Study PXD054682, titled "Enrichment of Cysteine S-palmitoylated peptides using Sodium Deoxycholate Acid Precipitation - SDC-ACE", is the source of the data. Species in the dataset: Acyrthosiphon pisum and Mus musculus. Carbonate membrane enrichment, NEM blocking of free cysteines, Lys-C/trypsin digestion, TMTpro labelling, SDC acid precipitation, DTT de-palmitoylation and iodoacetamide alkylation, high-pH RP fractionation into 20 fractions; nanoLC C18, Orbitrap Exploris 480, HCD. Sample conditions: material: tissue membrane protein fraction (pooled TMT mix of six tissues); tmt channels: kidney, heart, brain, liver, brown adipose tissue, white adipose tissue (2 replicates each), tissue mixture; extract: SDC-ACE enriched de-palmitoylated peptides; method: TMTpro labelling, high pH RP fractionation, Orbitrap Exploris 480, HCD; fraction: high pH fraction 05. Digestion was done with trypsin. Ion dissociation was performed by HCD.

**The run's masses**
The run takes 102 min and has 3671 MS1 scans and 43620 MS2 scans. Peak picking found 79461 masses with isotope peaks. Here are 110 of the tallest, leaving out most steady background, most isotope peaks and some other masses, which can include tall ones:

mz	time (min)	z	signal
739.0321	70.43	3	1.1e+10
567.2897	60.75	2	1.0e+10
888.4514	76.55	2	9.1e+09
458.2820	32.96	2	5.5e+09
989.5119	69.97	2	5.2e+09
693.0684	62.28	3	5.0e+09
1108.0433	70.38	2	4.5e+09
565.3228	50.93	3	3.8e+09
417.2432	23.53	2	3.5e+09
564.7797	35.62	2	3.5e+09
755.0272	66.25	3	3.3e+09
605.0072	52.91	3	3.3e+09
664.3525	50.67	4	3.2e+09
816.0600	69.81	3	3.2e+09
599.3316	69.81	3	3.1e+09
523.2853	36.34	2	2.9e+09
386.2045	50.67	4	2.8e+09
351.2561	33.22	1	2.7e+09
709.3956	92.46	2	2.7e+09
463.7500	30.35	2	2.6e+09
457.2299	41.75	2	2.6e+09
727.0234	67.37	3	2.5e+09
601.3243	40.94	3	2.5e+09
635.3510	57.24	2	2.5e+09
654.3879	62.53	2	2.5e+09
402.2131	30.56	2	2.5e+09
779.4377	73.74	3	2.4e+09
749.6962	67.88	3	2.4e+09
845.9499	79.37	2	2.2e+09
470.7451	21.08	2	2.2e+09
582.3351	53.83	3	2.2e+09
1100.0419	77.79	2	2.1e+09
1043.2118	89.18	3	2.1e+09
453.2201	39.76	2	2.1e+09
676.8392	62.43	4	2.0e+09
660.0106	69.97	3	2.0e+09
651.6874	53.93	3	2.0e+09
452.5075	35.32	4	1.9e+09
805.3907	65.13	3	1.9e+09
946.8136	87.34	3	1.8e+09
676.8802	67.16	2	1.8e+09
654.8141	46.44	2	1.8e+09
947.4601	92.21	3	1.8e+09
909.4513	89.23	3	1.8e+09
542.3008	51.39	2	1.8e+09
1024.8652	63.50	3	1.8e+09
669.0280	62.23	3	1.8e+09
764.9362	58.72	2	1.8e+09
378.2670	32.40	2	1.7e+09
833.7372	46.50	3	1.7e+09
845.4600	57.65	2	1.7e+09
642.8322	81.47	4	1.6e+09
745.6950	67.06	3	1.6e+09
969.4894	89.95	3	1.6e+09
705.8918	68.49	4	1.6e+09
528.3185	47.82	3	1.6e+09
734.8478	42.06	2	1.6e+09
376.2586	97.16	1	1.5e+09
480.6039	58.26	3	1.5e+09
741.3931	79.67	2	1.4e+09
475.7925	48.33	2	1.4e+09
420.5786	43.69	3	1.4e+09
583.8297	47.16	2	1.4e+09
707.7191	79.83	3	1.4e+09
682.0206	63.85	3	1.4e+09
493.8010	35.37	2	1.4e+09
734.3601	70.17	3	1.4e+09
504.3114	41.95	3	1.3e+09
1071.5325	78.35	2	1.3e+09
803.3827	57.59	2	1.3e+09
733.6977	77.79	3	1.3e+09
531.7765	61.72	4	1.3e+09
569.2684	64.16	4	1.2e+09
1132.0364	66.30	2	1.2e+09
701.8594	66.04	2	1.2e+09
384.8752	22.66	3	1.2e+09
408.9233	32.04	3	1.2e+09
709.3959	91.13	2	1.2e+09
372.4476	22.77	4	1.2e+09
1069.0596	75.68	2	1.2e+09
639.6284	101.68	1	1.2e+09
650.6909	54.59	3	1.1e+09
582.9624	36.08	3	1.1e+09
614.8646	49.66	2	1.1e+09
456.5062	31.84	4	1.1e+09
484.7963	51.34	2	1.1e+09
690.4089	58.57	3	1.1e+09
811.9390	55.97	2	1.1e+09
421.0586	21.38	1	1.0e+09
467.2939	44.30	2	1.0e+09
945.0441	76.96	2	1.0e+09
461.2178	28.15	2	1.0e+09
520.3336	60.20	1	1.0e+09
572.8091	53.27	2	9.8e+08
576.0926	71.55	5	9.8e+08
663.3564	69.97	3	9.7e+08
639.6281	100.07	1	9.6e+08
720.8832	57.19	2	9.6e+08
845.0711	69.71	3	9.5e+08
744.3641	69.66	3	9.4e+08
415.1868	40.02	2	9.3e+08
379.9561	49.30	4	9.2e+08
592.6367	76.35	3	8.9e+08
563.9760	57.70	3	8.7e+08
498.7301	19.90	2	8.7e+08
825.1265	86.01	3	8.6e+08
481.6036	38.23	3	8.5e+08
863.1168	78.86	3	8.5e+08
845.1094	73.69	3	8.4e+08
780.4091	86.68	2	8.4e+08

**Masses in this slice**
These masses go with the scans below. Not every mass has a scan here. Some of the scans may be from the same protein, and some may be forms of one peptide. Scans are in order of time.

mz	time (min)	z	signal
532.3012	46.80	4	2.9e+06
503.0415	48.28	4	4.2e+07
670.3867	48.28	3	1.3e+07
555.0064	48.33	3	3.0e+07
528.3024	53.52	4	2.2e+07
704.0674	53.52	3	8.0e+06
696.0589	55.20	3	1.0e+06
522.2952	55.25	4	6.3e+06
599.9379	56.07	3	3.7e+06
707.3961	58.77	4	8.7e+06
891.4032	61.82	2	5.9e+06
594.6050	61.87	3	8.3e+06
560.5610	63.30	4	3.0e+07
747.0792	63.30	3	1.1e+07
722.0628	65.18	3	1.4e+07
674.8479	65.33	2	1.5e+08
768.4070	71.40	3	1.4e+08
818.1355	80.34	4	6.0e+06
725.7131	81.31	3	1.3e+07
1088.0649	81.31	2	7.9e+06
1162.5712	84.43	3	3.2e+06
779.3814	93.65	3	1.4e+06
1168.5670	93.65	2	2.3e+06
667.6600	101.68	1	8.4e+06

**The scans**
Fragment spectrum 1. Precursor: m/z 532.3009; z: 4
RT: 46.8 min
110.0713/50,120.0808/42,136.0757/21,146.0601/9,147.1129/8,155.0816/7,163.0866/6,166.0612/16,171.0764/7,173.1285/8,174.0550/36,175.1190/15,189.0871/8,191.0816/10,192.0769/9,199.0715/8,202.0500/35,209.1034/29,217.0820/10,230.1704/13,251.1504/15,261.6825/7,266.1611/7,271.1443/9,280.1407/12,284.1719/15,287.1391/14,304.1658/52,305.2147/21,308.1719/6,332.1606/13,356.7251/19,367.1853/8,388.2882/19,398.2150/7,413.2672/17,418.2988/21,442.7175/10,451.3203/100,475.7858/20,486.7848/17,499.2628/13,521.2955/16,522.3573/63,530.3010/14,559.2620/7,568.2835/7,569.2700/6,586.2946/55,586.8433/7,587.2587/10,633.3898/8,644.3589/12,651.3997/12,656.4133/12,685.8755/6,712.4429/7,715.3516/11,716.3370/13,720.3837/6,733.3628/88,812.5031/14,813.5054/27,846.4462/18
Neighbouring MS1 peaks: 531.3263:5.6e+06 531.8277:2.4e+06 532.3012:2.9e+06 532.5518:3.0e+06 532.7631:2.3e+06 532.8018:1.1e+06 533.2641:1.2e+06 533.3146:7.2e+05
Identified fragments: imm H (110.07) | b2 (209.10) | y2++ (261.68) | b3 (280.14) | cleaved tag (305.21) | b4++ (356.73) | b5++ (413.27) | y1 (451.32) | b6++ (486.78) | b7-H2O++ (521.30) | y2 (522.36) | b7++ (530.30) | b8++ (586.84) | y3-H2O (633.39) | b9++ (644.36) | y3 (651.40) | b10-H2O++ (685.88) | b4 (712.44)
Putative peptide: AHAK[TMTpro]IM[Oxidation]SIDTSEAK[TMTpro] (prob. 99%)
Source protein: Xanthine dehydrogenase/oxidase (Xdh, Q00519)

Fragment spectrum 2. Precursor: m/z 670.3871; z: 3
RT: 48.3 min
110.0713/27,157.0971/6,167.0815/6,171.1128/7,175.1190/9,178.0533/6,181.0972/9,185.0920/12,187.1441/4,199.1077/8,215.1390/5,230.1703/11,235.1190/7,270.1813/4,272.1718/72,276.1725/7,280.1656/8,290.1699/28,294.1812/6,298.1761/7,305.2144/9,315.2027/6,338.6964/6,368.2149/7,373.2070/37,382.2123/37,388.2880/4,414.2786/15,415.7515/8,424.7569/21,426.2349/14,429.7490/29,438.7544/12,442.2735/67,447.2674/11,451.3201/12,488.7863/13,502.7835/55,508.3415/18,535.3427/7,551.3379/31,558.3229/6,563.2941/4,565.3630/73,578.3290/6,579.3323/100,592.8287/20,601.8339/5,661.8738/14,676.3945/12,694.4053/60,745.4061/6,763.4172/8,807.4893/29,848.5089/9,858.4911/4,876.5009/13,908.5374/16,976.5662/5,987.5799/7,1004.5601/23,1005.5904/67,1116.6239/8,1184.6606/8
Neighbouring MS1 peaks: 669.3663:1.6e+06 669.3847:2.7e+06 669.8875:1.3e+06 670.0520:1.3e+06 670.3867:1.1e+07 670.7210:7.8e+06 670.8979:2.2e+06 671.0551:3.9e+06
Identified fragments: imm H (110.07) | PS-CO internal (157.10) | PS-H2O internal (167.08) | PT-CO internal (171.11) | PT-H2O internal (181.10) | PS internal (185.09) | TL-CO internal (187.14) | PT internal (199.11) | TL internal (215.14) | HP internal (235.12) | PSI-H2O internal (280.17) | b2++ (290.17) | PSI internal (298.18) | cleaved tag (305.21) | b3++ (338.70) | b4-H2O++ (373.21) | b4++ (382.21) | a1 (414.28) | PSIQ internal (426.23) | b5-H2O++ (429.75) | b5++ (438.75) | b1 (442.27) | y1 (451.32) | b6++ (502.78) | y2 (508.34) | a2 (551.34) | y8-H2O++ (558.32) | y3 (565.36) | b2 (579.33) | b8-H2O++ (592.83) | b8++ (601.83) | y4-H2O (676.39) | y4 (694.41) | b4-H2O (745.41) | b4 (763.42) | y5 (807.49) | a5 (848.51) | b5-H2O (858.49) | b5 (876.50) | y6 (908.54) | a6 (976.57) | y7-H2O (987.58) | b6 (1004.56) | y7 (1005.59) | y8-NH3 (1116.62) | b8-H2O (1184.66)
Putative peptide: [TMTpro]-HHPSIQPTLEGGK[TMTpro] (prob. 99%)
Source protein: Electron transfer flavoprotein-ubiquinone oxidoreductase, mitochondrial (Etfdh, Q921G7)

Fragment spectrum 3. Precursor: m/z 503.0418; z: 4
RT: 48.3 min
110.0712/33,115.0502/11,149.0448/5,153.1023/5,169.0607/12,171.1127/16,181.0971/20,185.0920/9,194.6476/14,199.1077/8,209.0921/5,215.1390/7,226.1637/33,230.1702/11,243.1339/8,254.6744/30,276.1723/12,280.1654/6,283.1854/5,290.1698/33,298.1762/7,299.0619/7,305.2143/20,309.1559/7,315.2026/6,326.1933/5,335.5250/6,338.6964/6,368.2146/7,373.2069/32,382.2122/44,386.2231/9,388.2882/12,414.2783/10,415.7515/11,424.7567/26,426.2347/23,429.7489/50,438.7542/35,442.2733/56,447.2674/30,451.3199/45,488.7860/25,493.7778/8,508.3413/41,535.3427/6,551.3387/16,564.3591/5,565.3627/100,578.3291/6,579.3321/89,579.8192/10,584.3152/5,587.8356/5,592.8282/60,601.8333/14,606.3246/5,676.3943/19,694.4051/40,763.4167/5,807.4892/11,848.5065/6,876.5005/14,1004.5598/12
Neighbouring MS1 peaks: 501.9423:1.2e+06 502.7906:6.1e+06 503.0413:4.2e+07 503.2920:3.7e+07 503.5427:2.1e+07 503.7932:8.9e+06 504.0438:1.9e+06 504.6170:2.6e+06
The same neutral mass as scan 2, in a different charge state and at about the same time. The peaks in common include scan 2's b5++, b6, b8++, y1, y2, y3, y4 and y5.
Identified fragments: imm H (110.07) | GG internal (115.05) | PT-CO internal (171.11) | PT-H2O internal (181.10) | PS internal (185.09) | PT internal (199.11) | TL internal (215.14) | y1++ (226.16) | LE internal (243.13) | y2++ (254.67) | PSI-H2O internal (280.17) | y3++ (283.19) | b2++ (290.17) | PSI internal (298.18) | cleaved tag (305.21) | b6+++ (335.53) | b3++ (338.70) | b4-H2O++ (373.21) | b4++ (382.21) | a1 (414.28) | PSIQ internal (426.23) | b5-H2O++ (429.75) | b5++ (438.75) | b1 (442.27) | y1 (451.32) | b6-H2O++ (493.78) | y2 (508.34) | a2 (551.34) | y3 (565.36) | b2 (579.33) | b8-H2O++ (592.83) | b8++ (601.83) | y4-H2O (676.39) | y4 (694.41) | b4 (763.42) | y5 (807.49) | a5 (848.51) | b5 (876.50) | b6 (1004.56)
Putative peptide: [TMTpro]-HHPSIQPTLEGGK[TMTpro] (prob. 99%)
Source protein: Electron transfer flavoprotein-ubiquinone oxidoreductase, mitochondrial (Etfdh, Q921G7)

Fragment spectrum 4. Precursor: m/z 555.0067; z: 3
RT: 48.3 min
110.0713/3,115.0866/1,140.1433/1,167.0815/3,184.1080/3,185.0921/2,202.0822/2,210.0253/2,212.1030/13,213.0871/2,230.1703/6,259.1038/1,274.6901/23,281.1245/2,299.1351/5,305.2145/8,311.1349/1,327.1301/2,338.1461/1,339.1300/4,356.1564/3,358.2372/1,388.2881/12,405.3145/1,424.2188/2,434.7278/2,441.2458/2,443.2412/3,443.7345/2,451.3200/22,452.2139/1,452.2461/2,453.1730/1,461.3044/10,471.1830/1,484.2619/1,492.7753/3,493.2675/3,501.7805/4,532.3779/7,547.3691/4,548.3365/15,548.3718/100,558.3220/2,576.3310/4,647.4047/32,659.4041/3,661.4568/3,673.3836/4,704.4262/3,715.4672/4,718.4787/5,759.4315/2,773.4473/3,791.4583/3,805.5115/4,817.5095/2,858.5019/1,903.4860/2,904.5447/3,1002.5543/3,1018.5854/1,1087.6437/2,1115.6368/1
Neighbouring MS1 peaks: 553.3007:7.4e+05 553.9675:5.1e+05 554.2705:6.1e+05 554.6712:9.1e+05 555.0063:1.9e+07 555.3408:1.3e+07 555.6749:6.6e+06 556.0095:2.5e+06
Identified fragments: PN-CO internal (184.11) | DP-CO internal (185.09) | NS internal (202.08) | PN internal (212.10) | DP internal (213.09) | NSG internal (259.10) | y2++ (274.69) | PNS-H2O internal (281.12) | PNS internal (299.14) | cleaved tag (305.21) | DPN internal (327.13) | PNSG internal (356.16) | y1 (451.32) | b7-H2O++ (492.78) | b7-NH3++ (493.27) | b7++ (501.78) | b2 (532.38) | K[TMTpro]D internal (548.34) | y2 (548.37) | b8++ (558.32) | b3 (647.40) | y3 (661.46) | y4 (718.48) | K[TMTpro]DPN internal (759.43) | y5 (805.51) | b5 (858.50) | b7 (1002.55) | a8 (1087.64) | b8 (1115.64)
Putative peptide: VK[TMTpro]DPNSGLPK[TMTpro] (prob. 99%)
Source protein: Drebrin-like protein (Dbnl, Q62418)

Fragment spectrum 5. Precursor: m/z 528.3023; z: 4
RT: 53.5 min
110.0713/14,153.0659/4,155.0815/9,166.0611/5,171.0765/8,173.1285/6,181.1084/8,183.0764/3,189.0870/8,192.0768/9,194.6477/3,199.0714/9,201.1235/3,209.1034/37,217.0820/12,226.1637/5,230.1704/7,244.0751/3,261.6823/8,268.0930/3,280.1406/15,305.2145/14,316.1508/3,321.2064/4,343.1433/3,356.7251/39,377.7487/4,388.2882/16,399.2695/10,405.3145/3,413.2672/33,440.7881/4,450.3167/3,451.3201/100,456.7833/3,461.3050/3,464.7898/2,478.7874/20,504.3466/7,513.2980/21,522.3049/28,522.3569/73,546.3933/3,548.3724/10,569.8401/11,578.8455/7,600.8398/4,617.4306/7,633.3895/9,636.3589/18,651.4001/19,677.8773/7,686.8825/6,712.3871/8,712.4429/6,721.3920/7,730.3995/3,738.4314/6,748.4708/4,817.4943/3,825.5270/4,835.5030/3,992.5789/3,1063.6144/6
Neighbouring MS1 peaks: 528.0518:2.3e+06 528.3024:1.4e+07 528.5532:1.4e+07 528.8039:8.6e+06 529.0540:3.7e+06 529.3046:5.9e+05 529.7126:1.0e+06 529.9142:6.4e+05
Relative to scan 1, this peptide measures about 15.99 Da lighter. Shared peaks include scan 1's b3, b4, b4++, b5++, y1, y2, y2++ and y3. Moved by the same mass, divided by the ion's charge: that scan's b6++ to 478.79, b7++ to 522.30, b8++ to 578.85, b9++ to 636.36.
Identified fragments: imm H (110.07) | TS-H2O internal (171.08) | SI-CO internal (173.13) | a2 (181.11) | TS internal (189.09) | DT-H2O internal (199.07) | SI internal (201.12) | b2 (209.10) | DT internal (217.08) | y1++ (226.16) | y2++ (261.68) | b3 (280.14) | cleaved tag (305.21) | SID internal (316.15) | b4++ (356.73) | b5++ (413.27) | y1 (451.32) | b6++ (478.79) | y2-H2O (504.35) | b7-H2O++ (513.30) | b7++ (522.30) | y2 (522.36) | K[TMTpro]I internal (546.39) | b8-H2O++ (569.84) | b8++ (578.85) | AK[TMTpro]I internal (617.43) | y3-H2O (633.39) | b9++ (636.36) | y3 (651.40) | b10-H2O++ (677.88) | b10++ (686.88) | b4 (712.44) | b11++ (730.40) | y4 (738.43) | AK[TMTpro]IM internal (748.47) | b5 (825.53)
Putative peptide: AHAK[TMTpro]IMSIDTSEAK[TMTpro] (prob. 99%)
Source protein: Xanthine dehydrogenase/oxidase (Xdh, Q00519)

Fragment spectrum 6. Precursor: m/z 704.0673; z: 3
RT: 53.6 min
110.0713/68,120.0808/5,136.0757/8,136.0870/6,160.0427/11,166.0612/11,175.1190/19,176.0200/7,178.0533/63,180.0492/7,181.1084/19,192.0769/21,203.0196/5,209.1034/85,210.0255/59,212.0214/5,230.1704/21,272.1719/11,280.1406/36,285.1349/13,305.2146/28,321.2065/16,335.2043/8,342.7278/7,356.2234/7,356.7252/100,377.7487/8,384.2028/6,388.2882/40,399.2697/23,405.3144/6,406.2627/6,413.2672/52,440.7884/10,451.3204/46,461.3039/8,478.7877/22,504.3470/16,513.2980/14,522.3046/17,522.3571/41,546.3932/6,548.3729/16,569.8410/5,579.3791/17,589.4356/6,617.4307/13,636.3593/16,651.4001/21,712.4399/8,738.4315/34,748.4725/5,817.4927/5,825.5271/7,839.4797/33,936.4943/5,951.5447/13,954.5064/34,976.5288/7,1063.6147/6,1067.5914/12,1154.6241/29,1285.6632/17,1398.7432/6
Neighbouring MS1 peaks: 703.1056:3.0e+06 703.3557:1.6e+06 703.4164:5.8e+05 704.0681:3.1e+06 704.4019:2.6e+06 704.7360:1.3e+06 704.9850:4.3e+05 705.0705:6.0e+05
The same neutral mass as scan 5, in a different charge state and at about the same time. The peaks in common include that scan's b5++, b6++, b7++, b9++, y1, y2, y3 and y4.
Identified fragments: imm H (110.07) | a2 (181.11) | b2 (209.10) | b3 (280.14) | cleaved tag (305.21) | b4++ (356.73) | b5++ (413.27) | y1 (451.32) | b6++ (478.79) | y2-H2O (504.35) | b7-H2O++ (513.30) | b7++ (522.30) | y2 (522.36) | K[TMTpro]I internal (546.39) | b8-H2O++ (569.84) | AK[TMTpro]I internal (617.43) | b9++ (636.36) | y3 (651.40) | b4 (712.44) | y4 (738.43) | AK[TMTpro]IM internal (748.47) | b5 (825.53) | y5 (839.48) | y6-H2O (936.49) | y12++ (951.54) | y6 (954.51) | y7 (1067.59) | y8 (1154.62) | y9 (1285.66) | y10 (1398.74)
Putative peptide: AHAK[TMTpro]IMSIDTSEAK[TMTpro] (prob. 99%)
Source protein: Xanthine dehydrogenase/oxidase (Xdh, Q00519)

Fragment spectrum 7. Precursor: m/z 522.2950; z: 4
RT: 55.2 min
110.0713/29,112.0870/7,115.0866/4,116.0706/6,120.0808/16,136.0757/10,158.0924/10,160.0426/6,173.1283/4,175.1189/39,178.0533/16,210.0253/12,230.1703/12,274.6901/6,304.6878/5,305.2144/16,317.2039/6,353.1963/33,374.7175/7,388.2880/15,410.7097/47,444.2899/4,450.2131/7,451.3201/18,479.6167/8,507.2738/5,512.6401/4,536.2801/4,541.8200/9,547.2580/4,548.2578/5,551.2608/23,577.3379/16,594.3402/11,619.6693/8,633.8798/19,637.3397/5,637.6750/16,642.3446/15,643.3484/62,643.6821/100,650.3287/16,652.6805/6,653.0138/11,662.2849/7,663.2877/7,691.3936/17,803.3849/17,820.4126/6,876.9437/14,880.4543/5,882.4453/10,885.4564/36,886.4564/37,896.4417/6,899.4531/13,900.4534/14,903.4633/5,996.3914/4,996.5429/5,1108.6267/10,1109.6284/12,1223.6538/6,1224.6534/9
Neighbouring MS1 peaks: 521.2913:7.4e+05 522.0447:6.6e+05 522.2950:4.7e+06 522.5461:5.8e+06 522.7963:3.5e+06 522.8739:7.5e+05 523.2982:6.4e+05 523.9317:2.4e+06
Identified fragments: imm R-NH3 (112.09) | y1-NH3 (158.09) | y1 (175.12) | cleaved tag (305.21) | b3++ (353.20) | b4++ (410.71) | y4 (450.21) | b7+++ (479.62) | b8+++ (512.64) | y7++ (541.82) | y5 (551.26) | y8++ (577.34) | b11+++ (594.34) | y9++ (633.88) | y6 (650.33) | y10++ (691.39) | b4-NH3 (803.38) | b4 (820.41)
Putative peptide: [TMTpro]-REDDIAK[TMTpro]VTSGMR (prob. 99%)
Source protein: Xanthine dehydrogenase/oxidase (Xdh, Q00519)

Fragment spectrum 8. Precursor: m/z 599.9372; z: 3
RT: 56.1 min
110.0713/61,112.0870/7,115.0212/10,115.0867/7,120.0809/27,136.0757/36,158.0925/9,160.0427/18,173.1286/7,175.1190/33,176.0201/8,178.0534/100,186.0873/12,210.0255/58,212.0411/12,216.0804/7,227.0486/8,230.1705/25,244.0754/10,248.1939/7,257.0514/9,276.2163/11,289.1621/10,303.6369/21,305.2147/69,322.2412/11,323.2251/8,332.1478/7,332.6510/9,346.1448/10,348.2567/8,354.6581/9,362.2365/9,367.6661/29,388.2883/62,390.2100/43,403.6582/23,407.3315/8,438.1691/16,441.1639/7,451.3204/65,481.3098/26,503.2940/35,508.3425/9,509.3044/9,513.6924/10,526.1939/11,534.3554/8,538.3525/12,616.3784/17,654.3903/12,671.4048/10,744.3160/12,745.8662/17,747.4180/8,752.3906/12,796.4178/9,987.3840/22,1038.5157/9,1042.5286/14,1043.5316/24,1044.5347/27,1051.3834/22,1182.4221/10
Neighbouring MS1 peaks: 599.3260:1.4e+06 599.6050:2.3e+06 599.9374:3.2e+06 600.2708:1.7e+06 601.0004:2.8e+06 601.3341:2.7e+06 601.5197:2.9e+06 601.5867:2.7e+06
Identified fragments: imm R-NH3 (112.09) | y1-NH3 (158.09) | y1 (175.12) | b2-CH4SO (244.08) | y3 (289.16) | y4 (390.21) | y5 (503.29) | b8++ (526.19) | y6 (616.38) | y13++ (745.87) | y7 (747.42) | b8-CH4SO (987.38) | b8 (1051.38) | b9 (1182.42)
Putative peptide: C[Carbamidomethyl]M[Oxidation]LDRDEDMLITGGR (prob. 99%)
Source protein: Xanthine dehydrogenase/oxidase (Xdh, Q00519)

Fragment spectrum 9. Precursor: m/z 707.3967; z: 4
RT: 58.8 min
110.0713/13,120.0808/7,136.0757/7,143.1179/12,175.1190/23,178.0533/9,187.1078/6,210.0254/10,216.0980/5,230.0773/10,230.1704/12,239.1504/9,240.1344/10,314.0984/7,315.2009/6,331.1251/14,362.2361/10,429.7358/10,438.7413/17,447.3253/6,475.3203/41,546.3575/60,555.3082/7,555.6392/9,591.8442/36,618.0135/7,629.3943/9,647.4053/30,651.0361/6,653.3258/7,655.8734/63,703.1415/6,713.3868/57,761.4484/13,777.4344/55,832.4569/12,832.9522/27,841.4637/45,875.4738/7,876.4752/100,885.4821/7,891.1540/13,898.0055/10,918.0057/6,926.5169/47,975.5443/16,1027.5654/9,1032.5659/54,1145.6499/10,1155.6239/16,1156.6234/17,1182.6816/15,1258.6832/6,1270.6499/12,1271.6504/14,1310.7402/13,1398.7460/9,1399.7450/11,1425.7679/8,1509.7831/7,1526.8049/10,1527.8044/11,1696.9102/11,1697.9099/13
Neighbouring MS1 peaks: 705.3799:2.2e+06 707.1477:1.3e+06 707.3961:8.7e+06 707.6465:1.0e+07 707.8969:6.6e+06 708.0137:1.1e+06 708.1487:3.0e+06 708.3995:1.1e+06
Identified fragments: imm F (120.08) | a2 (143.12) | y1 (175.12) | TND internal (331.13) | y7++ (591.84) | y5 (653.33) | y9++ (655.87) | precursor-NH3++++ (703.14) | y10++ (713.39) | y7 (1182.68) | y9 (1310.74) | y10 (1425.77)
Putative peptide: GIATNDVGIQK[TMTpro]DGAPK[TMTpro]TTFER (prob. 90%)
Source protein: Electron transfer flavoprotein-ubiquinone oxidoreductase, mitochondrial (Etfdh, Q921G7)

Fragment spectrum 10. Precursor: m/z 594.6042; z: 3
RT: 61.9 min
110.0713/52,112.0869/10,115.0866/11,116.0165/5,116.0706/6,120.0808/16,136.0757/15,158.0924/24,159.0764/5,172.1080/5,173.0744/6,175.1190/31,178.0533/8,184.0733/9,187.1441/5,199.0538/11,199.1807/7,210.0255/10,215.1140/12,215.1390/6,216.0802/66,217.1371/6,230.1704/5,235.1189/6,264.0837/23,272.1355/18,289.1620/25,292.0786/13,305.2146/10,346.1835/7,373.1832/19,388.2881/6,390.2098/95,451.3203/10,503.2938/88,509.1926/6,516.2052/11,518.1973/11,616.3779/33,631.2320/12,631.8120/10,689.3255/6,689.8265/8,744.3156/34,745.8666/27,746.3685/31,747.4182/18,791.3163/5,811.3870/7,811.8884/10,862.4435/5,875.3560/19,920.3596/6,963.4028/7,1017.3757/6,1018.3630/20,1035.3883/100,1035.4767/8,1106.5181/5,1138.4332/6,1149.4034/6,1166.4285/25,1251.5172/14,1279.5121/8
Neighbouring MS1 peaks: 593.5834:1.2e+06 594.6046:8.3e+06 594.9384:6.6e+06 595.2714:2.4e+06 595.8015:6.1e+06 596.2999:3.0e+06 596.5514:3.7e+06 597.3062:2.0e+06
Against scan 8, the neutral mass is about 16.00 Da lighter. Shared peaks include that scan's y1, y3, y4, y5, y6, y7 and y13++. Shifted by that mass, divided by the ion's charge: that scan's b8 to 1035.39, b8++ to 518.20, b9 to 1166.43.
Identified fragments: imm R-NH3 (112.09) | y1-NH3 (158.09) | TG internal (159.08) | y1 (175.12) | IT-CO internal (187.14) | y2-NH3 (215.11) | IT internal (215.14) | a2 (264.08) | y3-NH3 (272.14) | y3 (289.16) | b2 (292.08) | y4-NH3 (373.18) | y4 (390.21) | y5 (503.29) | b8-H2O++ (509.19) | DRDE internal (516.21) | b8++ (518.20) | y6 (616.38) | y11++ (631.81) | y12++ (689.33) | y12++ isotope (689.83) | y13++ (745.87) | y13++ isotope (746.37) | y7 (747.42) | b6 (791.32) | y14++ (811.39) | y14++ isotope (811.89) | y8 (862.44) | b7 (920.36) | b8-H2O (1017.38) | b8-NH3 (1018.36) | b8 (1035.39) | y10 (1106.52) | a9 (1138.43) | b9-NH3 (1149.40) | b9 (1166.43) | a10 (1251.52) | b10 (1279.51)
Putative peptide: C[Carbamidomethyl]MLDRDEDMLITGGR (prob. 99%)
Source protein: Xanthine dehydrogenase/oxidase (Xdh, Q00519)

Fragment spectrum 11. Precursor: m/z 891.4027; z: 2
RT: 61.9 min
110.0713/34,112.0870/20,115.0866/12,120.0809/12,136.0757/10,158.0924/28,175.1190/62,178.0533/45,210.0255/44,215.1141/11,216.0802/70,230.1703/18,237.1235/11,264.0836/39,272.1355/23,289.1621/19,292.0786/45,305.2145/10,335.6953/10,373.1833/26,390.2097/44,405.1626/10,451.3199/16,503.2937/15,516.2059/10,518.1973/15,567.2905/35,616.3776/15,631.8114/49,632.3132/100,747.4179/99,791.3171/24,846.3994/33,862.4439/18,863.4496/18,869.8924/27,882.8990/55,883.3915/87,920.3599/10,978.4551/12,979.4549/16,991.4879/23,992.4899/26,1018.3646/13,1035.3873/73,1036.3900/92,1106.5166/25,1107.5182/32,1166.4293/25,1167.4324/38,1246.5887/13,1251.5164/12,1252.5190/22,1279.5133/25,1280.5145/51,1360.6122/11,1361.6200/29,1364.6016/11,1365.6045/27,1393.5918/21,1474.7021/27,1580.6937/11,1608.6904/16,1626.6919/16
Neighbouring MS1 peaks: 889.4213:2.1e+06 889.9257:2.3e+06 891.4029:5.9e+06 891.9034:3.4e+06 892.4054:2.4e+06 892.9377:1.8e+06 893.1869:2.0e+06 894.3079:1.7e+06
Same neutral mass as scan 10, at another charge and at about the same time. The peaks in common include scan 10's y3, y4, y5, y6, y7, y8, y10 and y11++.
Identified fragments: imm R-NH3 (112.09) | y1-NH3 (158.09) | y1 (175.12) | y2-NH3 (215.11) | a2 (264.08) | y3-NH3 (272.14) | y3 (289.16) | b2 (292.08) | y4-NH3 (373.18) | y4 (390.21) | b3 (405.16) | y5 (503.29) | DRDE internal (516.21) | b8++ (518.20) | y6 (616.38) | y11++ (631.81) | y7 (747.42) | b6 (791.32) | y8 (862.44) | y8 isotope (863.45) | b7 (920.36) | y9 (991.49) | y9 isotope (992.49) | b8-NH3 (1018.36) | b8 (1035.39) | b8 isotope (1036.39) | y10 (1106.52) | y10 isotope (1107.52) | b9 (1166.43) | a10 (1251.52) | b10 (1279.51) | y12-NH3 (1360.61)
Putative peptide: C[Carbamidomethyl]MLDRDEDMLITGGR (prob. 99%)
Source protein: Xanthine dehydrogenase/oxidase (Xdh, Q00519)

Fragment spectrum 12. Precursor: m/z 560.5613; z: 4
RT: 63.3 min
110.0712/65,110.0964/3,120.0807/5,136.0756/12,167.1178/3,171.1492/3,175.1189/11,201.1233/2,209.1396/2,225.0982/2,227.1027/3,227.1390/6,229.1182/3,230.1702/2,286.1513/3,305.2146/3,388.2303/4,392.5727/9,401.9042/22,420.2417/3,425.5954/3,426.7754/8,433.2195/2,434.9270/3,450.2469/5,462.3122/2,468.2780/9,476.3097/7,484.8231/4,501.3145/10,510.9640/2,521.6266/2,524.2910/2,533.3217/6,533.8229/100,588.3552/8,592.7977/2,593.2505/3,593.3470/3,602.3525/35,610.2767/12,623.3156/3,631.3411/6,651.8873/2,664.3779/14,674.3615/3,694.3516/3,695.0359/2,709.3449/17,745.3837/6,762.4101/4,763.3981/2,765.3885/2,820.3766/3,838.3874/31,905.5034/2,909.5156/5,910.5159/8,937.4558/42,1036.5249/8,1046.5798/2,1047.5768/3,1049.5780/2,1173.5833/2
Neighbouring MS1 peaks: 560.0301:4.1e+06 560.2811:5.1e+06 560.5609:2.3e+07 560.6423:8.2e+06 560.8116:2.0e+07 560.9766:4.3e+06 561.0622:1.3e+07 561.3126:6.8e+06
Identified fragments: imm H (110.07) | imm F (120.08) | y1 (175.12) | VE-CO internal (201.12) | VE internal (229.12) | y2-NH3 (286.15) | cleaved tag (305.21) | b5+++ (401.90) | b1 (420.24) | b2++ (426.78) | y3-NH3 (433.22) | b6+++ (434.93) | y3 (450.25) | b3++ (476.31) | b8+++ (510.96) | b4++ (533.82) | y4-NH3 (593.25) | b5-H2O++ (593.35) | b5++ (602.35) | y4 (610.28) | b6++ (651.89) | y5 (709.34) | y6-H2O (820.38) | y6 (838.39) | y7 (937.46) | y8 (1036.52) | y9 (1173.58)
Putative peptide: [TMTpro]-DK[TMTpro]VDHVVEVC[Carbamidomethyl]FQR (prob. 99%)
Source protein: Cullin-4A (Cul4a, Q3TCH7)

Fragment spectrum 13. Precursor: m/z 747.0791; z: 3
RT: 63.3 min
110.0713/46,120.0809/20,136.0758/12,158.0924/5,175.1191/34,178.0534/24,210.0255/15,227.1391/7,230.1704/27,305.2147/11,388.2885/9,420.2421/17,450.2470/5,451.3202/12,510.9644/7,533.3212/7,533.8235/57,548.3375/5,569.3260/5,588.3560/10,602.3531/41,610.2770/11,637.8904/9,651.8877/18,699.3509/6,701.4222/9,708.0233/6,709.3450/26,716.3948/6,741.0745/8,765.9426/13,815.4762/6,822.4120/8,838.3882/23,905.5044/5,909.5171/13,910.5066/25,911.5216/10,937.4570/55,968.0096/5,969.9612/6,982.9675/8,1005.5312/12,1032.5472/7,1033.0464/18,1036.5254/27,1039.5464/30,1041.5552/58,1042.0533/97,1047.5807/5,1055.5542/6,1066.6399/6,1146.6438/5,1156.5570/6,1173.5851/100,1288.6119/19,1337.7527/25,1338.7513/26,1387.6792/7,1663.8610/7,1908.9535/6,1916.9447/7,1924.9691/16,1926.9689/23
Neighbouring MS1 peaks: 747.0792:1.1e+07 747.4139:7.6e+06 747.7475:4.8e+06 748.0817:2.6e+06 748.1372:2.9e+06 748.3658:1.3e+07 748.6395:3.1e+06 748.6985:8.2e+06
The same neutral mass as scan 12, in a different charge state and at about the same time. Shared peaks include scan 12's y1, y3, y4, y5, y6, y7, y8 and y9.
Identified fragments: imm H (110.07) | imm F (120.08) | y1-NH3 (158.09) | y1 (175.12) | cleaved tag (305.21) | b1 (420.24) | y3 (450.25) | b4++ (533.82) | b5++ (602.35) | y4 (610.28) | b6++ (651.89) | b7++ (701.42) | y5 (709.35) | precursor-H2O+++ (741.07) | b8++ (765.94) | b9++ (815.48) | y6 (838.39) | y7 (937.46) | y8 (1036.53) | b4 (1066.64) | y9-NH3 (1156.56) | y9 (1173.59) | y10 (1288.61) | y11 (1387.68)
Putative peptide: [TMTpro]-DK[TMTpro]VDHVVEVC[Carbamidomethyl]FQR (prob. 99%)
Source protein: Cullin-4A (Cul4a, Q3TCH7)

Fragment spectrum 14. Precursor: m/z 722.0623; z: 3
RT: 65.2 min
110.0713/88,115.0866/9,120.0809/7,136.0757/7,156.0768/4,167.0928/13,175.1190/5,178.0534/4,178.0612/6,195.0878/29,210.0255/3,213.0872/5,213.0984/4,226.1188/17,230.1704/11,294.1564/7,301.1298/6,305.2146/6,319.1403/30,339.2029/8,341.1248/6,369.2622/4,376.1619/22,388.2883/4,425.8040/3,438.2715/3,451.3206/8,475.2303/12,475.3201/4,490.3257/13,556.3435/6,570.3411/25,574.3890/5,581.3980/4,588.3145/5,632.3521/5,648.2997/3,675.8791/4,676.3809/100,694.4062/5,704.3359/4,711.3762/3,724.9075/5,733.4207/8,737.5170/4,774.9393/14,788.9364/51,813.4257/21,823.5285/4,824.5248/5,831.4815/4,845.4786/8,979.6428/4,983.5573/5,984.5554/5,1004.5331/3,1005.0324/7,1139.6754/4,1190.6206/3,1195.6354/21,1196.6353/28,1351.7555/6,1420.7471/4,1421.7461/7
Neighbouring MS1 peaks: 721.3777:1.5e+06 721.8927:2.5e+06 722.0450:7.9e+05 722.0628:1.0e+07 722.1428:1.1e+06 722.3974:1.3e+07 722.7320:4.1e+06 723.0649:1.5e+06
Identified fragments: imm H (110.07) | imm Y (136.08) | GH-CO internal (167.09) | GH internal (195.09) | PD internal (213.09) | PQ internal (226.12) | VGH internal (294.16) | y2-H2O (301.13) | cleaved tag (305.21) | y2 (319.14) | PQI internal (339.20) | b1++ (369.26) | y3 (376.16) | b2++ (425.80) | PQIV internal (438.27) | y4 (475.23) | b3++ (490.33) | b4++ (570.34) | y5 (588.31) | PQIVGH internal (632.35) | b6++ (676.38) | b7++ (724.91) | b1 (737.52) | b8++ (788.94) | y7 (813.43) | b9++ (845.48) | b3 (979.64) | b4 (1139.68) | b6 (1351.76)
Putative peptide: [TMTpro]-K[TMTpro]LEC[Carbamidomethyl]PDPQIVGHY (prob. 99%)
Source protein: Protein unc-13 homolog A (Unc13a, Q4KUS2)

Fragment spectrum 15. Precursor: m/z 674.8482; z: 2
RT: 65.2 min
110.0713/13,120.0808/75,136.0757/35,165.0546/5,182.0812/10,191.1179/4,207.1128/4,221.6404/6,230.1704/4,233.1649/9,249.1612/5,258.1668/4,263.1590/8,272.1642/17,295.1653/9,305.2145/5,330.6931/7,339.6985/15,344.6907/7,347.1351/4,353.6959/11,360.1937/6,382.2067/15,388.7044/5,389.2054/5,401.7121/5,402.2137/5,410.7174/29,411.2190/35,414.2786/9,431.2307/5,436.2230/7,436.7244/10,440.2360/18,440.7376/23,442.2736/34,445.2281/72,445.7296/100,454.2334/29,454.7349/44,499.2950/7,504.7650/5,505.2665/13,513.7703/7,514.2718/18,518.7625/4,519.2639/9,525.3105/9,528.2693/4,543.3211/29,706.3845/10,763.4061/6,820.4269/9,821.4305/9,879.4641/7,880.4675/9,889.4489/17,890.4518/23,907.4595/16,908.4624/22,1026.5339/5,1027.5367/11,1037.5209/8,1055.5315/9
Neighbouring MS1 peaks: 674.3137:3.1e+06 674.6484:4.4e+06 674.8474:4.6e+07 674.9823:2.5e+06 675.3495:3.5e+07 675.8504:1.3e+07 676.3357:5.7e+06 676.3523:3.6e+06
Identified fragments: imm H (110.07) | imm F (120.08) | imm Y (136.08) | y1 (182.08) | y2 (295.17) | cleaved tag (305.21) | b4++ (382.21) | b5-H2O++ (401.71) | b5++ (410.72) | a1 (414.28) | b1 (442.27) | b6-H2O++ (445.23) | b6++ (454.23) | b7-H2O++ (518.76) | b2-H2O (525.31) | b2 (543.32) | b3 (706.38) | b4 (763.41) | b5 (820.43) | a6 (879.46) | b6-H2O (889.45) | b6 (907.46)
Putative peptide: [TMTpro]-HTYGGSFLY (prob. 99%)
Source protein: Electron transfer flavoprotein-ubiquinone oxidoreductase, mitochondrial (Etfdh, Q921G7)

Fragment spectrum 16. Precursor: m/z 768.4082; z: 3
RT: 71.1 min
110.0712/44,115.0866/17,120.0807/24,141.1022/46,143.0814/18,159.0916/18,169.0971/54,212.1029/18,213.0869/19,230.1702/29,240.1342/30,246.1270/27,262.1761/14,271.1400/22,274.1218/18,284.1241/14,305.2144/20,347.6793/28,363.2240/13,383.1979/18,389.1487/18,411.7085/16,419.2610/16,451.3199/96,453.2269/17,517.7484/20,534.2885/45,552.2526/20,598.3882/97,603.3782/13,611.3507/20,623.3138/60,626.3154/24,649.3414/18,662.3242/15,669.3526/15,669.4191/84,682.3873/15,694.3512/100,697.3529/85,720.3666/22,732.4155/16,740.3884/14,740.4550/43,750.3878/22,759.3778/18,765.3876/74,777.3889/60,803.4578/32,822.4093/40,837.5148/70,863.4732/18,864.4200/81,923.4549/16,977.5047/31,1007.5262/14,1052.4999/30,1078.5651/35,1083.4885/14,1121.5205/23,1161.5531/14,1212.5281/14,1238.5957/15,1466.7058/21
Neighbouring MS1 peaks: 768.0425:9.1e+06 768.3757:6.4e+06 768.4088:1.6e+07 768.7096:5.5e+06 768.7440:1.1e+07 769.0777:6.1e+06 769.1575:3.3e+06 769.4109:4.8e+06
Identified fragments: imm H (110.07) | a2 (115.09) | imm F (120.08) | b2 (143.08) | PAA internal (240.13) | b3 (271.14) | DPA internal (284.12) | cleaved tag (305.21) | C[Carbamidomethyl]LD internal (389.15) | y5++ (419.26) | y1 (451.32) | y2 (598.39) | b7 (649.34) | y3 (669.42) | y4 (740.46) | b8 (750.39) | y5 (837.51) | b9 (863.47) | b11 (1007.53) | b12 (1078.57) | b13 (1238.60) | b15 (1466.71)
Putative peptide: AAQIGAHTLSGAC[Carbamidomethyl]LDPAAFK[TMTpro] (prob. 99%)
Source protein: Electron transfer flavoprotein-ubiquinone oxidoreductase, mitochondrial (Etfdh, Q921G7)

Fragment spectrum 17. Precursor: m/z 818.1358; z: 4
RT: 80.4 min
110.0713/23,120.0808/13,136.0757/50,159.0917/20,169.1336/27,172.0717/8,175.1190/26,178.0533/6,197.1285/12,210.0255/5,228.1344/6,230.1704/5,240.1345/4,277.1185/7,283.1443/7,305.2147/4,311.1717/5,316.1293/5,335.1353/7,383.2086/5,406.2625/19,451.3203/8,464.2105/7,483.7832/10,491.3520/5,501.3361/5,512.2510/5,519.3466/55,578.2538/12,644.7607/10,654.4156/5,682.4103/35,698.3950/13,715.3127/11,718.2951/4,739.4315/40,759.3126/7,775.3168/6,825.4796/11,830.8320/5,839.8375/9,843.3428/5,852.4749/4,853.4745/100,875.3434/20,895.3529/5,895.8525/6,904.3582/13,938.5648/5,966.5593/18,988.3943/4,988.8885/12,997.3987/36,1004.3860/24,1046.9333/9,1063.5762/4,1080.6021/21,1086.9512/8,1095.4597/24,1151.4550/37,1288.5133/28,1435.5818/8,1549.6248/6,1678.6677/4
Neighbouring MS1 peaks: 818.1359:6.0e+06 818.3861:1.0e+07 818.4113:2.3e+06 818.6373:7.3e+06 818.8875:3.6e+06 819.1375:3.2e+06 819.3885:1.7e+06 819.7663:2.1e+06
Identified fragments: imm H (110.07) | imm F (120.08) | imm Y (136.08) | imm W (159.09) | PV-CO internal (169.13) | GN internal (172.07) | y1 (175.12) | PV internal (197.13) | NL internal (228.13) | FE internal (277.12) | cleaved tag (305.21) | NPV internal (311.17) | WE internal (316.13) | YGN internal (335.14) | PVW internal (383.21) | b1 (406.26) | y4 (464.21) | a2 (491.35) | b2-H2O (501.34) | PVWE internal (512.25) | b2 (519.35) | y5 (578.25) | y10++ (644.76) | a3 (654.42) | b3 (682.41) | y6 (715.31) | y11++ (718.30) | b4 (739.43) | y12++ (775.32) | a5 (825.48) | y13-H2O++ (830.83) | y13++ (839.84) | b5 (853.47) | y7 (875.34) | y14-H2O++ (895.35) | y14-NH3++ (895.85) | y14++ (904.36) | a6 (938.56) | b6 (966.56) | y15-H2O++ (988.39) | y15-NH3++ (988.89) | y15++ (997.40) | y8 (1004.39) | y16++ (1046.93) | b7-NH3 (1063.58) | b7 (1080.60) | y17-NH3++ (1086.95) | y17++ (1095.46) | y9 (1151.46) | y10 (1288.51) | y11 (1435.58) | y12 (1549.62) | y13 (1678.67)
Putative peptide: [TMTpro]-TIYGNLNPVWEENFHFEC[Carbamidomethyl]HNSSDR (prob. 99%)
Source protein: Protein unc-13 homolog A (Unc13a, Q4KUS2)

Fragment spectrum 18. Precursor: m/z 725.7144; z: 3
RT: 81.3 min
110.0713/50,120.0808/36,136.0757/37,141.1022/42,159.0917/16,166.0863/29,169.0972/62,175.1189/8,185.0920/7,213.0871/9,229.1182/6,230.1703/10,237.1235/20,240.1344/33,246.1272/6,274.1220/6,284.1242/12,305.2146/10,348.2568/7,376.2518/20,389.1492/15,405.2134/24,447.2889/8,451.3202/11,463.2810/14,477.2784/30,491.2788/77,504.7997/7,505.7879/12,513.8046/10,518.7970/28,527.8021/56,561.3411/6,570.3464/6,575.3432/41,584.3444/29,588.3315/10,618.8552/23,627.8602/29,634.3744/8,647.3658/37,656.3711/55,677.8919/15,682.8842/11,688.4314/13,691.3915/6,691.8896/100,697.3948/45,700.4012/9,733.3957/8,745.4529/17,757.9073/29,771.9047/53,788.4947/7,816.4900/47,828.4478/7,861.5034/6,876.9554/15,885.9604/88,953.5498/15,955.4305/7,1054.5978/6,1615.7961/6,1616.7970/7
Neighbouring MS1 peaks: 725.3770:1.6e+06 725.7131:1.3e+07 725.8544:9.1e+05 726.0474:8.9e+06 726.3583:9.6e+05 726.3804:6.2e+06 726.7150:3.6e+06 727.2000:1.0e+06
Identified fragments: imm H (110.07) | imm F (120.08) | PA-CO internal (141.10) | y1 (166.09) | PA internal (169.10) | DP-CO internal (185.09) | DP internal (213.09) | LD internal (229.12) | y2 (237.12) | PAA internal (240.13) | C[Carbamidomethyl]L-CO internal (246.13) | C[Carbamidomethyl]L internal (274.12) | DPA internal (284.12) | cleaved tag (305.21) | a1 (348.26) | b1 (376.25) | C[Carbamidomethyl]LD internal (389.15) | y4 (405.21) | b2 (447.29) | b7++ (477.28) | b8-H2O++ (518.80) | b8++ (527.80) | b3 (575.34) | b9++ (584.34) | b10-H2O++ (618.86) | b10++ (627.86) | b11-H2O++ (647.37) | b11++ (656.37) | b12-H2O++ (682.88) | b4 (688.43) | b12++ (691.89) | b5 (745.45) | b13++ (771.90) | a6 (788.49) | b6 (816.49) | b14++ (828.45) | b15-H2O++ (876.96) | b15++ (885.96) | b7 (953.55) | b8 (1054.60)
Putative peptide: [TMTpro]-AAQIGAHTLSGAC[Carbamidomethyl]LDPAAF (prob. 99%)
Source protein: Electron transfer flavoprotein-ubiquinone oxidoreductase, mitochondrial (Etfdh, Q921G7)

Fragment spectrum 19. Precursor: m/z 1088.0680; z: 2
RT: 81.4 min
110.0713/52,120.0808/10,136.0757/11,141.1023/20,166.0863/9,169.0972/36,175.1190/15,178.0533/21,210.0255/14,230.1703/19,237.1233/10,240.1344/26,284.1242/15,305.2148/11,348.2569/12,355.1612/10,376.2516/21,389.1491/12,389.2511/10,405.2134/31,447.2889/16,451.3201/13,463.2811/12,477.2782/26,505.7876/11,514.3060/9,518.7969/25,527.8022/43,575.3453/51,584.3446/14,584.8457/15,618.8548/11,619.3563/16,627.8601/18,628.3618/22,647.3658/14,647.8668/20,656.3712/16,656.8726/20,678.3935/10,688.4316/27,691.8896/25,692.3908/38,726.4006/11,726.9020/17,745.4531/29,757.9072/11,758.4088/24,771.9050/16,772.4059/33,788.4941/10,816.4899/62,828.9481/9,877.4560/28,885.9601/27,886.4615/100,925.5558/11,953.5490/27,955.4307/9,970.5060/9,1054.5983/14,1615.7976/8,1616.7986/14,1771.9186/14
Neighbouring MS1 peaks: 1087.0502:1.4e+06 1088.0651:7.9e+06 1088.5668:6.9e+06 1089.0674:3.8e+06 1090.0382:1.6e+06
Same neutral mass as scan 18, at another charge and at about the same time. The peaks in common include scan 18's b10++, b11++, b12++, b13++, b15++, y1, y2 and y4.
Identified fragments: imm H (110.07) | imm F (120.08) | PA-CO internal (141.10) | y1 (166.09) | PA internal (169.10) | y2 (237.12) | PAA internal (240.13) | DPA internal (284.12) | cleaved tag (305.21) | a1 (348.26) | DPAA internal (355.16) | b1 (376.25) | C[Carbamidomethyl]LD internal (389.15) | y4 (405.21) | b2 (447.29) | b3 (575.35) | b9++ (584.34) | b9++ isotope (584.85) | b10-H2O++ (618.85) | b10-H2O++ isotope (619.36) | b10++ (627.86) | b10++ isotope (628.36) | b11-H2O++ (647.37) | b11-H2O++ isotope (647.87) | b11++ (656.37) | b11++ isotope (656.87) | b4 (688.43) | b12++ (691.89) | b12++ isotope (692.39) | b5 (745.45) | b13++ (771.91) | a6 (788.49) | b6 (816.49) | b15++ (885.96) | a7 (925.56) | b7 (953.55) | b8 (1054.60)
Putative peptide: [TMTpro]-AAQIGAHTLSGAC[Carbamidomethyl]LDPAAF (prob. 99%)
Source protein: Electron transfer flavoprotein-ubiquinone oxidoreductase, mitochondrial (Etfdh, Q921G7)

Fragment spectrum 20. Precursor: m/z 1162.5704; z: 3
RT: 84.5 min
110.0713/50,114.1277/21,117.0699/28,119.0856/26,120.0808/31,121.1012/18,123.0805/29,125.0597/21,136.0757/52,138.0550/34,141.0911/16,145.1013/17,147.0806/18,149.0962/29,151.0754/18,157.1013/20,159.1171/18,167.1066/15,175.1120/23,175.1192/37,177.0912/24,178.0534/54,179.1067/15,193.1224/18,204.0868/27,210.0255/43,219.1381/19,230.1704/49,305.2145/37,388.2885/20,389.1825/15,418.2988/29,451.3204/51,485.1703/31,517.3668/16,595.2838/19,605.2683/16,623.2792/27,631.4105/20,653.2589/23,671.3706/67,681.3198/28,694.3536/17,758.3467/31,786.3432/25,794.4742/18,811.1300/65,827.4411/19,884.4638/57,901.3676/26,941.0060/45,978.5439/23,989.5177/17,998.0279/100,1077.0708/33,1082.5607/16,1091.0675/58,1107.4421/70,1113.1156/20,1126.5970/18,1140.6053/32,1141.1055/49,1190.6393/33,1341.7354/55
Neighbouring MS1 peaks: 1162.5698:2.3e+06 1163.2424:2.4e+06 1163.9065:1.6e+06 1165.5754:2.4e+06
Identified fragments: imm Y (136.08) | cleaved tag (305.21) | GPAY internal (389.18) | y4 (485.17) | y6 (653.26) | b6++ (671.37) | b3 (681.32) | b9++ (827.44) | b10++ (884.46) | b11++ (941.01) | b12-NH3++ (989.52) | b12++ (998.03) | b13-NH3++ (1082.56) | b13++ (1091.07) | y12 (1107.44) | b14++ (1140.61) | b14++ isotope (1141.11) | b6 (1341.74)
Putative peptide: [TMTpro]-TC[Carbamidomethyl]DIK[TMTpro]DPSQNINWVVPEGGGGPAYN[Deamidated]GM (prob. 85%)
Source protein: Electron transfer flavoprotein-ubiquinone oxidoreductase, mitochondrial (Etfdh, Q921G7)

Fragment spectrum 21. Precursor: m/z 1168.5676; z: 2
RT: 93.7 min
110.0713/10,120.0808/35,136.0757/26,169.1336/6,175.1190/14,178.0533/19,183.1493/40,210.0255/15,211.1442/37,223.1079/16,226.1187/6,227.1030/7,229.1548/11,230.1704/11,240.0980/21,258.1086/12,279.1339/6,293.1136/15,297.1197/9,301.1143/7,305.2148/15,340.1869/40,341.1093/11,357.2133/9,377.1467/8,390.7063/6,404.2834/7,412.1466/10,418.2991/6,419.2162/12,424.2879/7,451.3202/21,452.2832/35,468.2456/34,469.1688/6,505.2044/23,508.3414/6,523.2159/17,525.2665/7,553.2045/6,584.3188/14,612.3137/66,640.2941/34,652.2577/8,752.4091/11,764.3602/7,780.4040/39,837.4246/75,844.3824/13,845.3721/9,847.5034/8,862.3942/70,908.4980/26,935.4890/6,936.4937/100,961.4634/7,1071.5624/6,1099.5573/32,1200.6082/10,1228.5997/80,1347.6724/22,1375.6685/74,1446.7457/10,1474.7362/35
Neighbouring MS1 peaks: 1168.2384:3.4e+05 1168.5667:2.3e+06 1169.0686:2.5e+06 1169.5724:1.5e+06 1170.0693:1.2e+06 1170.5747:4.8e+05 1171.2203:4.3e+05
Identified fragments: imm F (120.08) | imm Y (136.08) | PL-CO internal (183.15) | PL internal (211.14) | y2 (223.11) | PAG internal (226.12) | EQ-H2O internal (240.10) | EQ internal (258.11) | YE internal (293.11) | QGD internal (301.11) | cleaved tag (305.21) | PLE internal (340.19) | y4-H2O (377.15) | a1 (424.29) | b1 (452.28) | PLEQ internal (468.25) | y5-H2O (505.20) | y5 (523.22) | PLEQG internal (525.27) | a2 (584.32) | b2 (612.31) | PLEQGD internal (640.29) | y6 (652.26) | a4 (752.41) | b4 (780.40) | b5 (837.42) | y8-H2O (844.38) | y8-NH3 (845.37) | y8 (862.39) | a6 (908.50) | b6 (936.49) | y9 (961.46) | a7 (1071.56) | b7 (1099.56) | a8 (1200.61) | b8 (1228.60) | a9 (1347.67) | b9 (1375.67) | a10 (1446.75) | b10 (1474.74)
Putative peptide: [TMTpro]-FC[Carbamidomethyl]PAGVYEFVPLEQGDGF (prob. 99%)
Source protein: Electron transfer flavoprotein-ubiquinone oxidoreductase, mitochondrial (Etfdh, Q921G7)

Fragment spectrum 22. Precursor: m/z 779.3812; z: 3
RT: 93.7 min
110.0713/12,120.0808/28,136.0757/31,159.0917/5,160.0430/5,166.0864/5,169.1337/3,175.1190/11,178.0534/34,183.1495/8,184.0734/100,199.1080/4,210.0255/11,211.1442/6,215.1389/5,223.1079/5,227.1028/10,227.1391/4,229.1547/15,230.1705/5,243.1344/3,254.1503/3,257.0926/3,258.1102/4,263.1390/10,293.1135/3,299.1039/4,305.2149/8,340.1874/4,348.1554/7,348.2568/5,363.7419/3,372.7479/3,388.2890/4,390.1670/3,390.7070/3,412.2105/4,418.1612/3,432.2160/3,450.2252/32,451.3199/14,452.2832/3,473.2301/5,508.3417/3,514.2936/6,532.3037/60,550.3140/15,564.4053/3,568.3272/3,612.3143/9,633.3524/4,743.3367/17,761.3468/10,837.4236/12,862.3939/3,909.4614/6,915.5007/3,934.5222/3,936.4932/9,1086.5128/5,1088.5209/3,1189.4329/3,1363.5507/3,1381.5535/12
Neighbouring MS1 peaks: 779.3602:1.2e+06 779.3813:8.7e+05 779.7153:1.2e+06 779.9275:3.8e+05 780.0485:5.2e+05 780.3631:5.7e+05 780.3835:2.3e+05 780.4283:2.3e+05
Same neutral mass as scan 21, in a different charge state and at about the same time. The peaks in common include that scan's b1, b2, b5, b6, y2 and y8.
Identified fragments: imm F (120.08) | imm Y (136.08) | y1 (166.09) | y2 (223.11) | cleaved tag (305.21) | b1 (452.28) | b2 (612.31) | b5 (837.42) | y8 (862.39) | b6 (936.49)
Putative peptide: [TMTpro]-FC[Carbamidomethyl]PAGVYEFVPLEQGDGF (prob. 85%)
Source protein: Electron transfer flavoprotein-ubiquinone oxidoreductase, mitochondrial (Etfdh, Q921G7)

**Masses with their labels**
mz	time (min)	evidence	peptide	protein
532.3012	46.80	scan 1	AHAK[TMTpro]IM[Oxidation]SIDTSEAK[TMTpro]	Xdh
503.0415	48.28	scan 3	[TMTpro]-HHPSIQPTLEGGK[TMTpro]	Etfdh
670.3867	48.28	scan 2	[TMTpro]-HHPSIQPTLEGGK[TMTpro]	Etfdh
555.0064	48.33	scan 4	VK[TMTpro]DPNSGLPK[TMTpro]	Dbnl
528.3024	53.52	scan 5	AHAK[TMTpro]IMSIDTSEAK[TMTpro]	Xdh
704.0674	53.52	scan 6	AHAK[TMTpro]IMSIDTSEAK[TMTpro]	Xdh
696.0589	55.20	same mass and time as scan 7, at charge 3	[TMTpro]-REDDIAK[TMTpro]VTSGMR	Xdh
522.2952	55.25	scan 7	[TMTpro]-REDDIAK[TMTpro]VTSGMR	Xdh
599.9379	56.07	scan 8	C[Carbamidomethyl]M[Oxidation]LDRDEDMLITGGR	Xdh
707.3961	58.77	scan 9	GIATNDVGIQK[TMTpro]DGAPK[TMTpro]TTFER	Etfdh
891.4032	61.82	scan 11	C[Carbamidomethyl]MLDRDEDMLITGGR	Xdh
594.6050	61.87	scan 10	C[Carbamidomethyl]MLDRDEDMLITGGR	Xdh
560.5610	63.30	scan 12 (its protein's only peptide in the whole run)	[TMTpro]-DK[TMTpro]VDHVVEVC[Carbamidomethyl]FQR	Cul4a (rests on one peptide)
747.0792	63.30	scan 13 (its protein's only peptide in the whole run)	[TMTpro]-DK[TMTpro]VDHVVEVC[Carbamidomethyl]FQR	Cul4a (rests on one peptide)
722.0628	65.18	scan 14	[TMTpro]-K[TMTpro]LEC[Carbamidomethyl]PDPQIVGHY	Unc13a
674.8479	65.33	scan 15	[TMTpro]-HTYGGSFLY	Etfdh
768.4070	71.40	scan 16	AAQIGAHTLSGAC[Carbamidomethyl]LDPAAFK[TMTpro]	Etfdh
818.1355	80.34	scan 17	[TMTpro]-TIYGNLNPVWEENFHFEC[Carbamidomethyl]HNSSDR	Unc13a
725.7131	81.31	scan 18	[TMTpro]-AAQIGAHTLSGAC[Carbamidomethyl]LDPAAF	Etfdh
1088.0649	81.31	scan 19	[TMTpro]-AAQIGAHTLSGAC[Carbamidomethyl]LDPAAF	Etfdh
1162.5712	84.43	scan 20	[TMTpro]-TC[Carbamidomethyl]DIK[TMTpro]DPSQNINWVVPEGGGGPAYN[Deamidated]GM	Etfdh
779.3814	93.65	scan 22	[TMTpro]-FC[Carbamidomethyl]PAGVYEFVPLEQGDGF	Etfdh
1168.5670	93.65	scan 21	[TMTpro]-FC[Carbamidomethyl]PAGVYEFVPLEQGDGF	Etfdh
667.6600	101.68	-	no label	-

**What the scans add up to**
- Scans 1, 5, 6, 7, 8, 10 and 11: 3 peptides of Xanthine dehydrogenase/oxidase (Xdh, Q00519). These scans cover residues 429-441, 616-629 and 828-842 of its 1335 residues.
- Scans 2, 3, 9, 15, 16, 18, 19, 20, 21 and 22: 7 peptides of Electron transfer flavoprotein-ubiquinone oxidoreductase, mitochondrial (Etfdh, Q921G7). These scans cover residues 105-124, 212-232, 301-309, 344-356, 559-576 and 590-616 of its 616 residues.
- Scans 14 and 17: 2 peptides of Protein unc-13 homolog A (Unc13a, Q4KUS2). These scans cover residues 723-746 and 1214-1226 of its 1712 residues.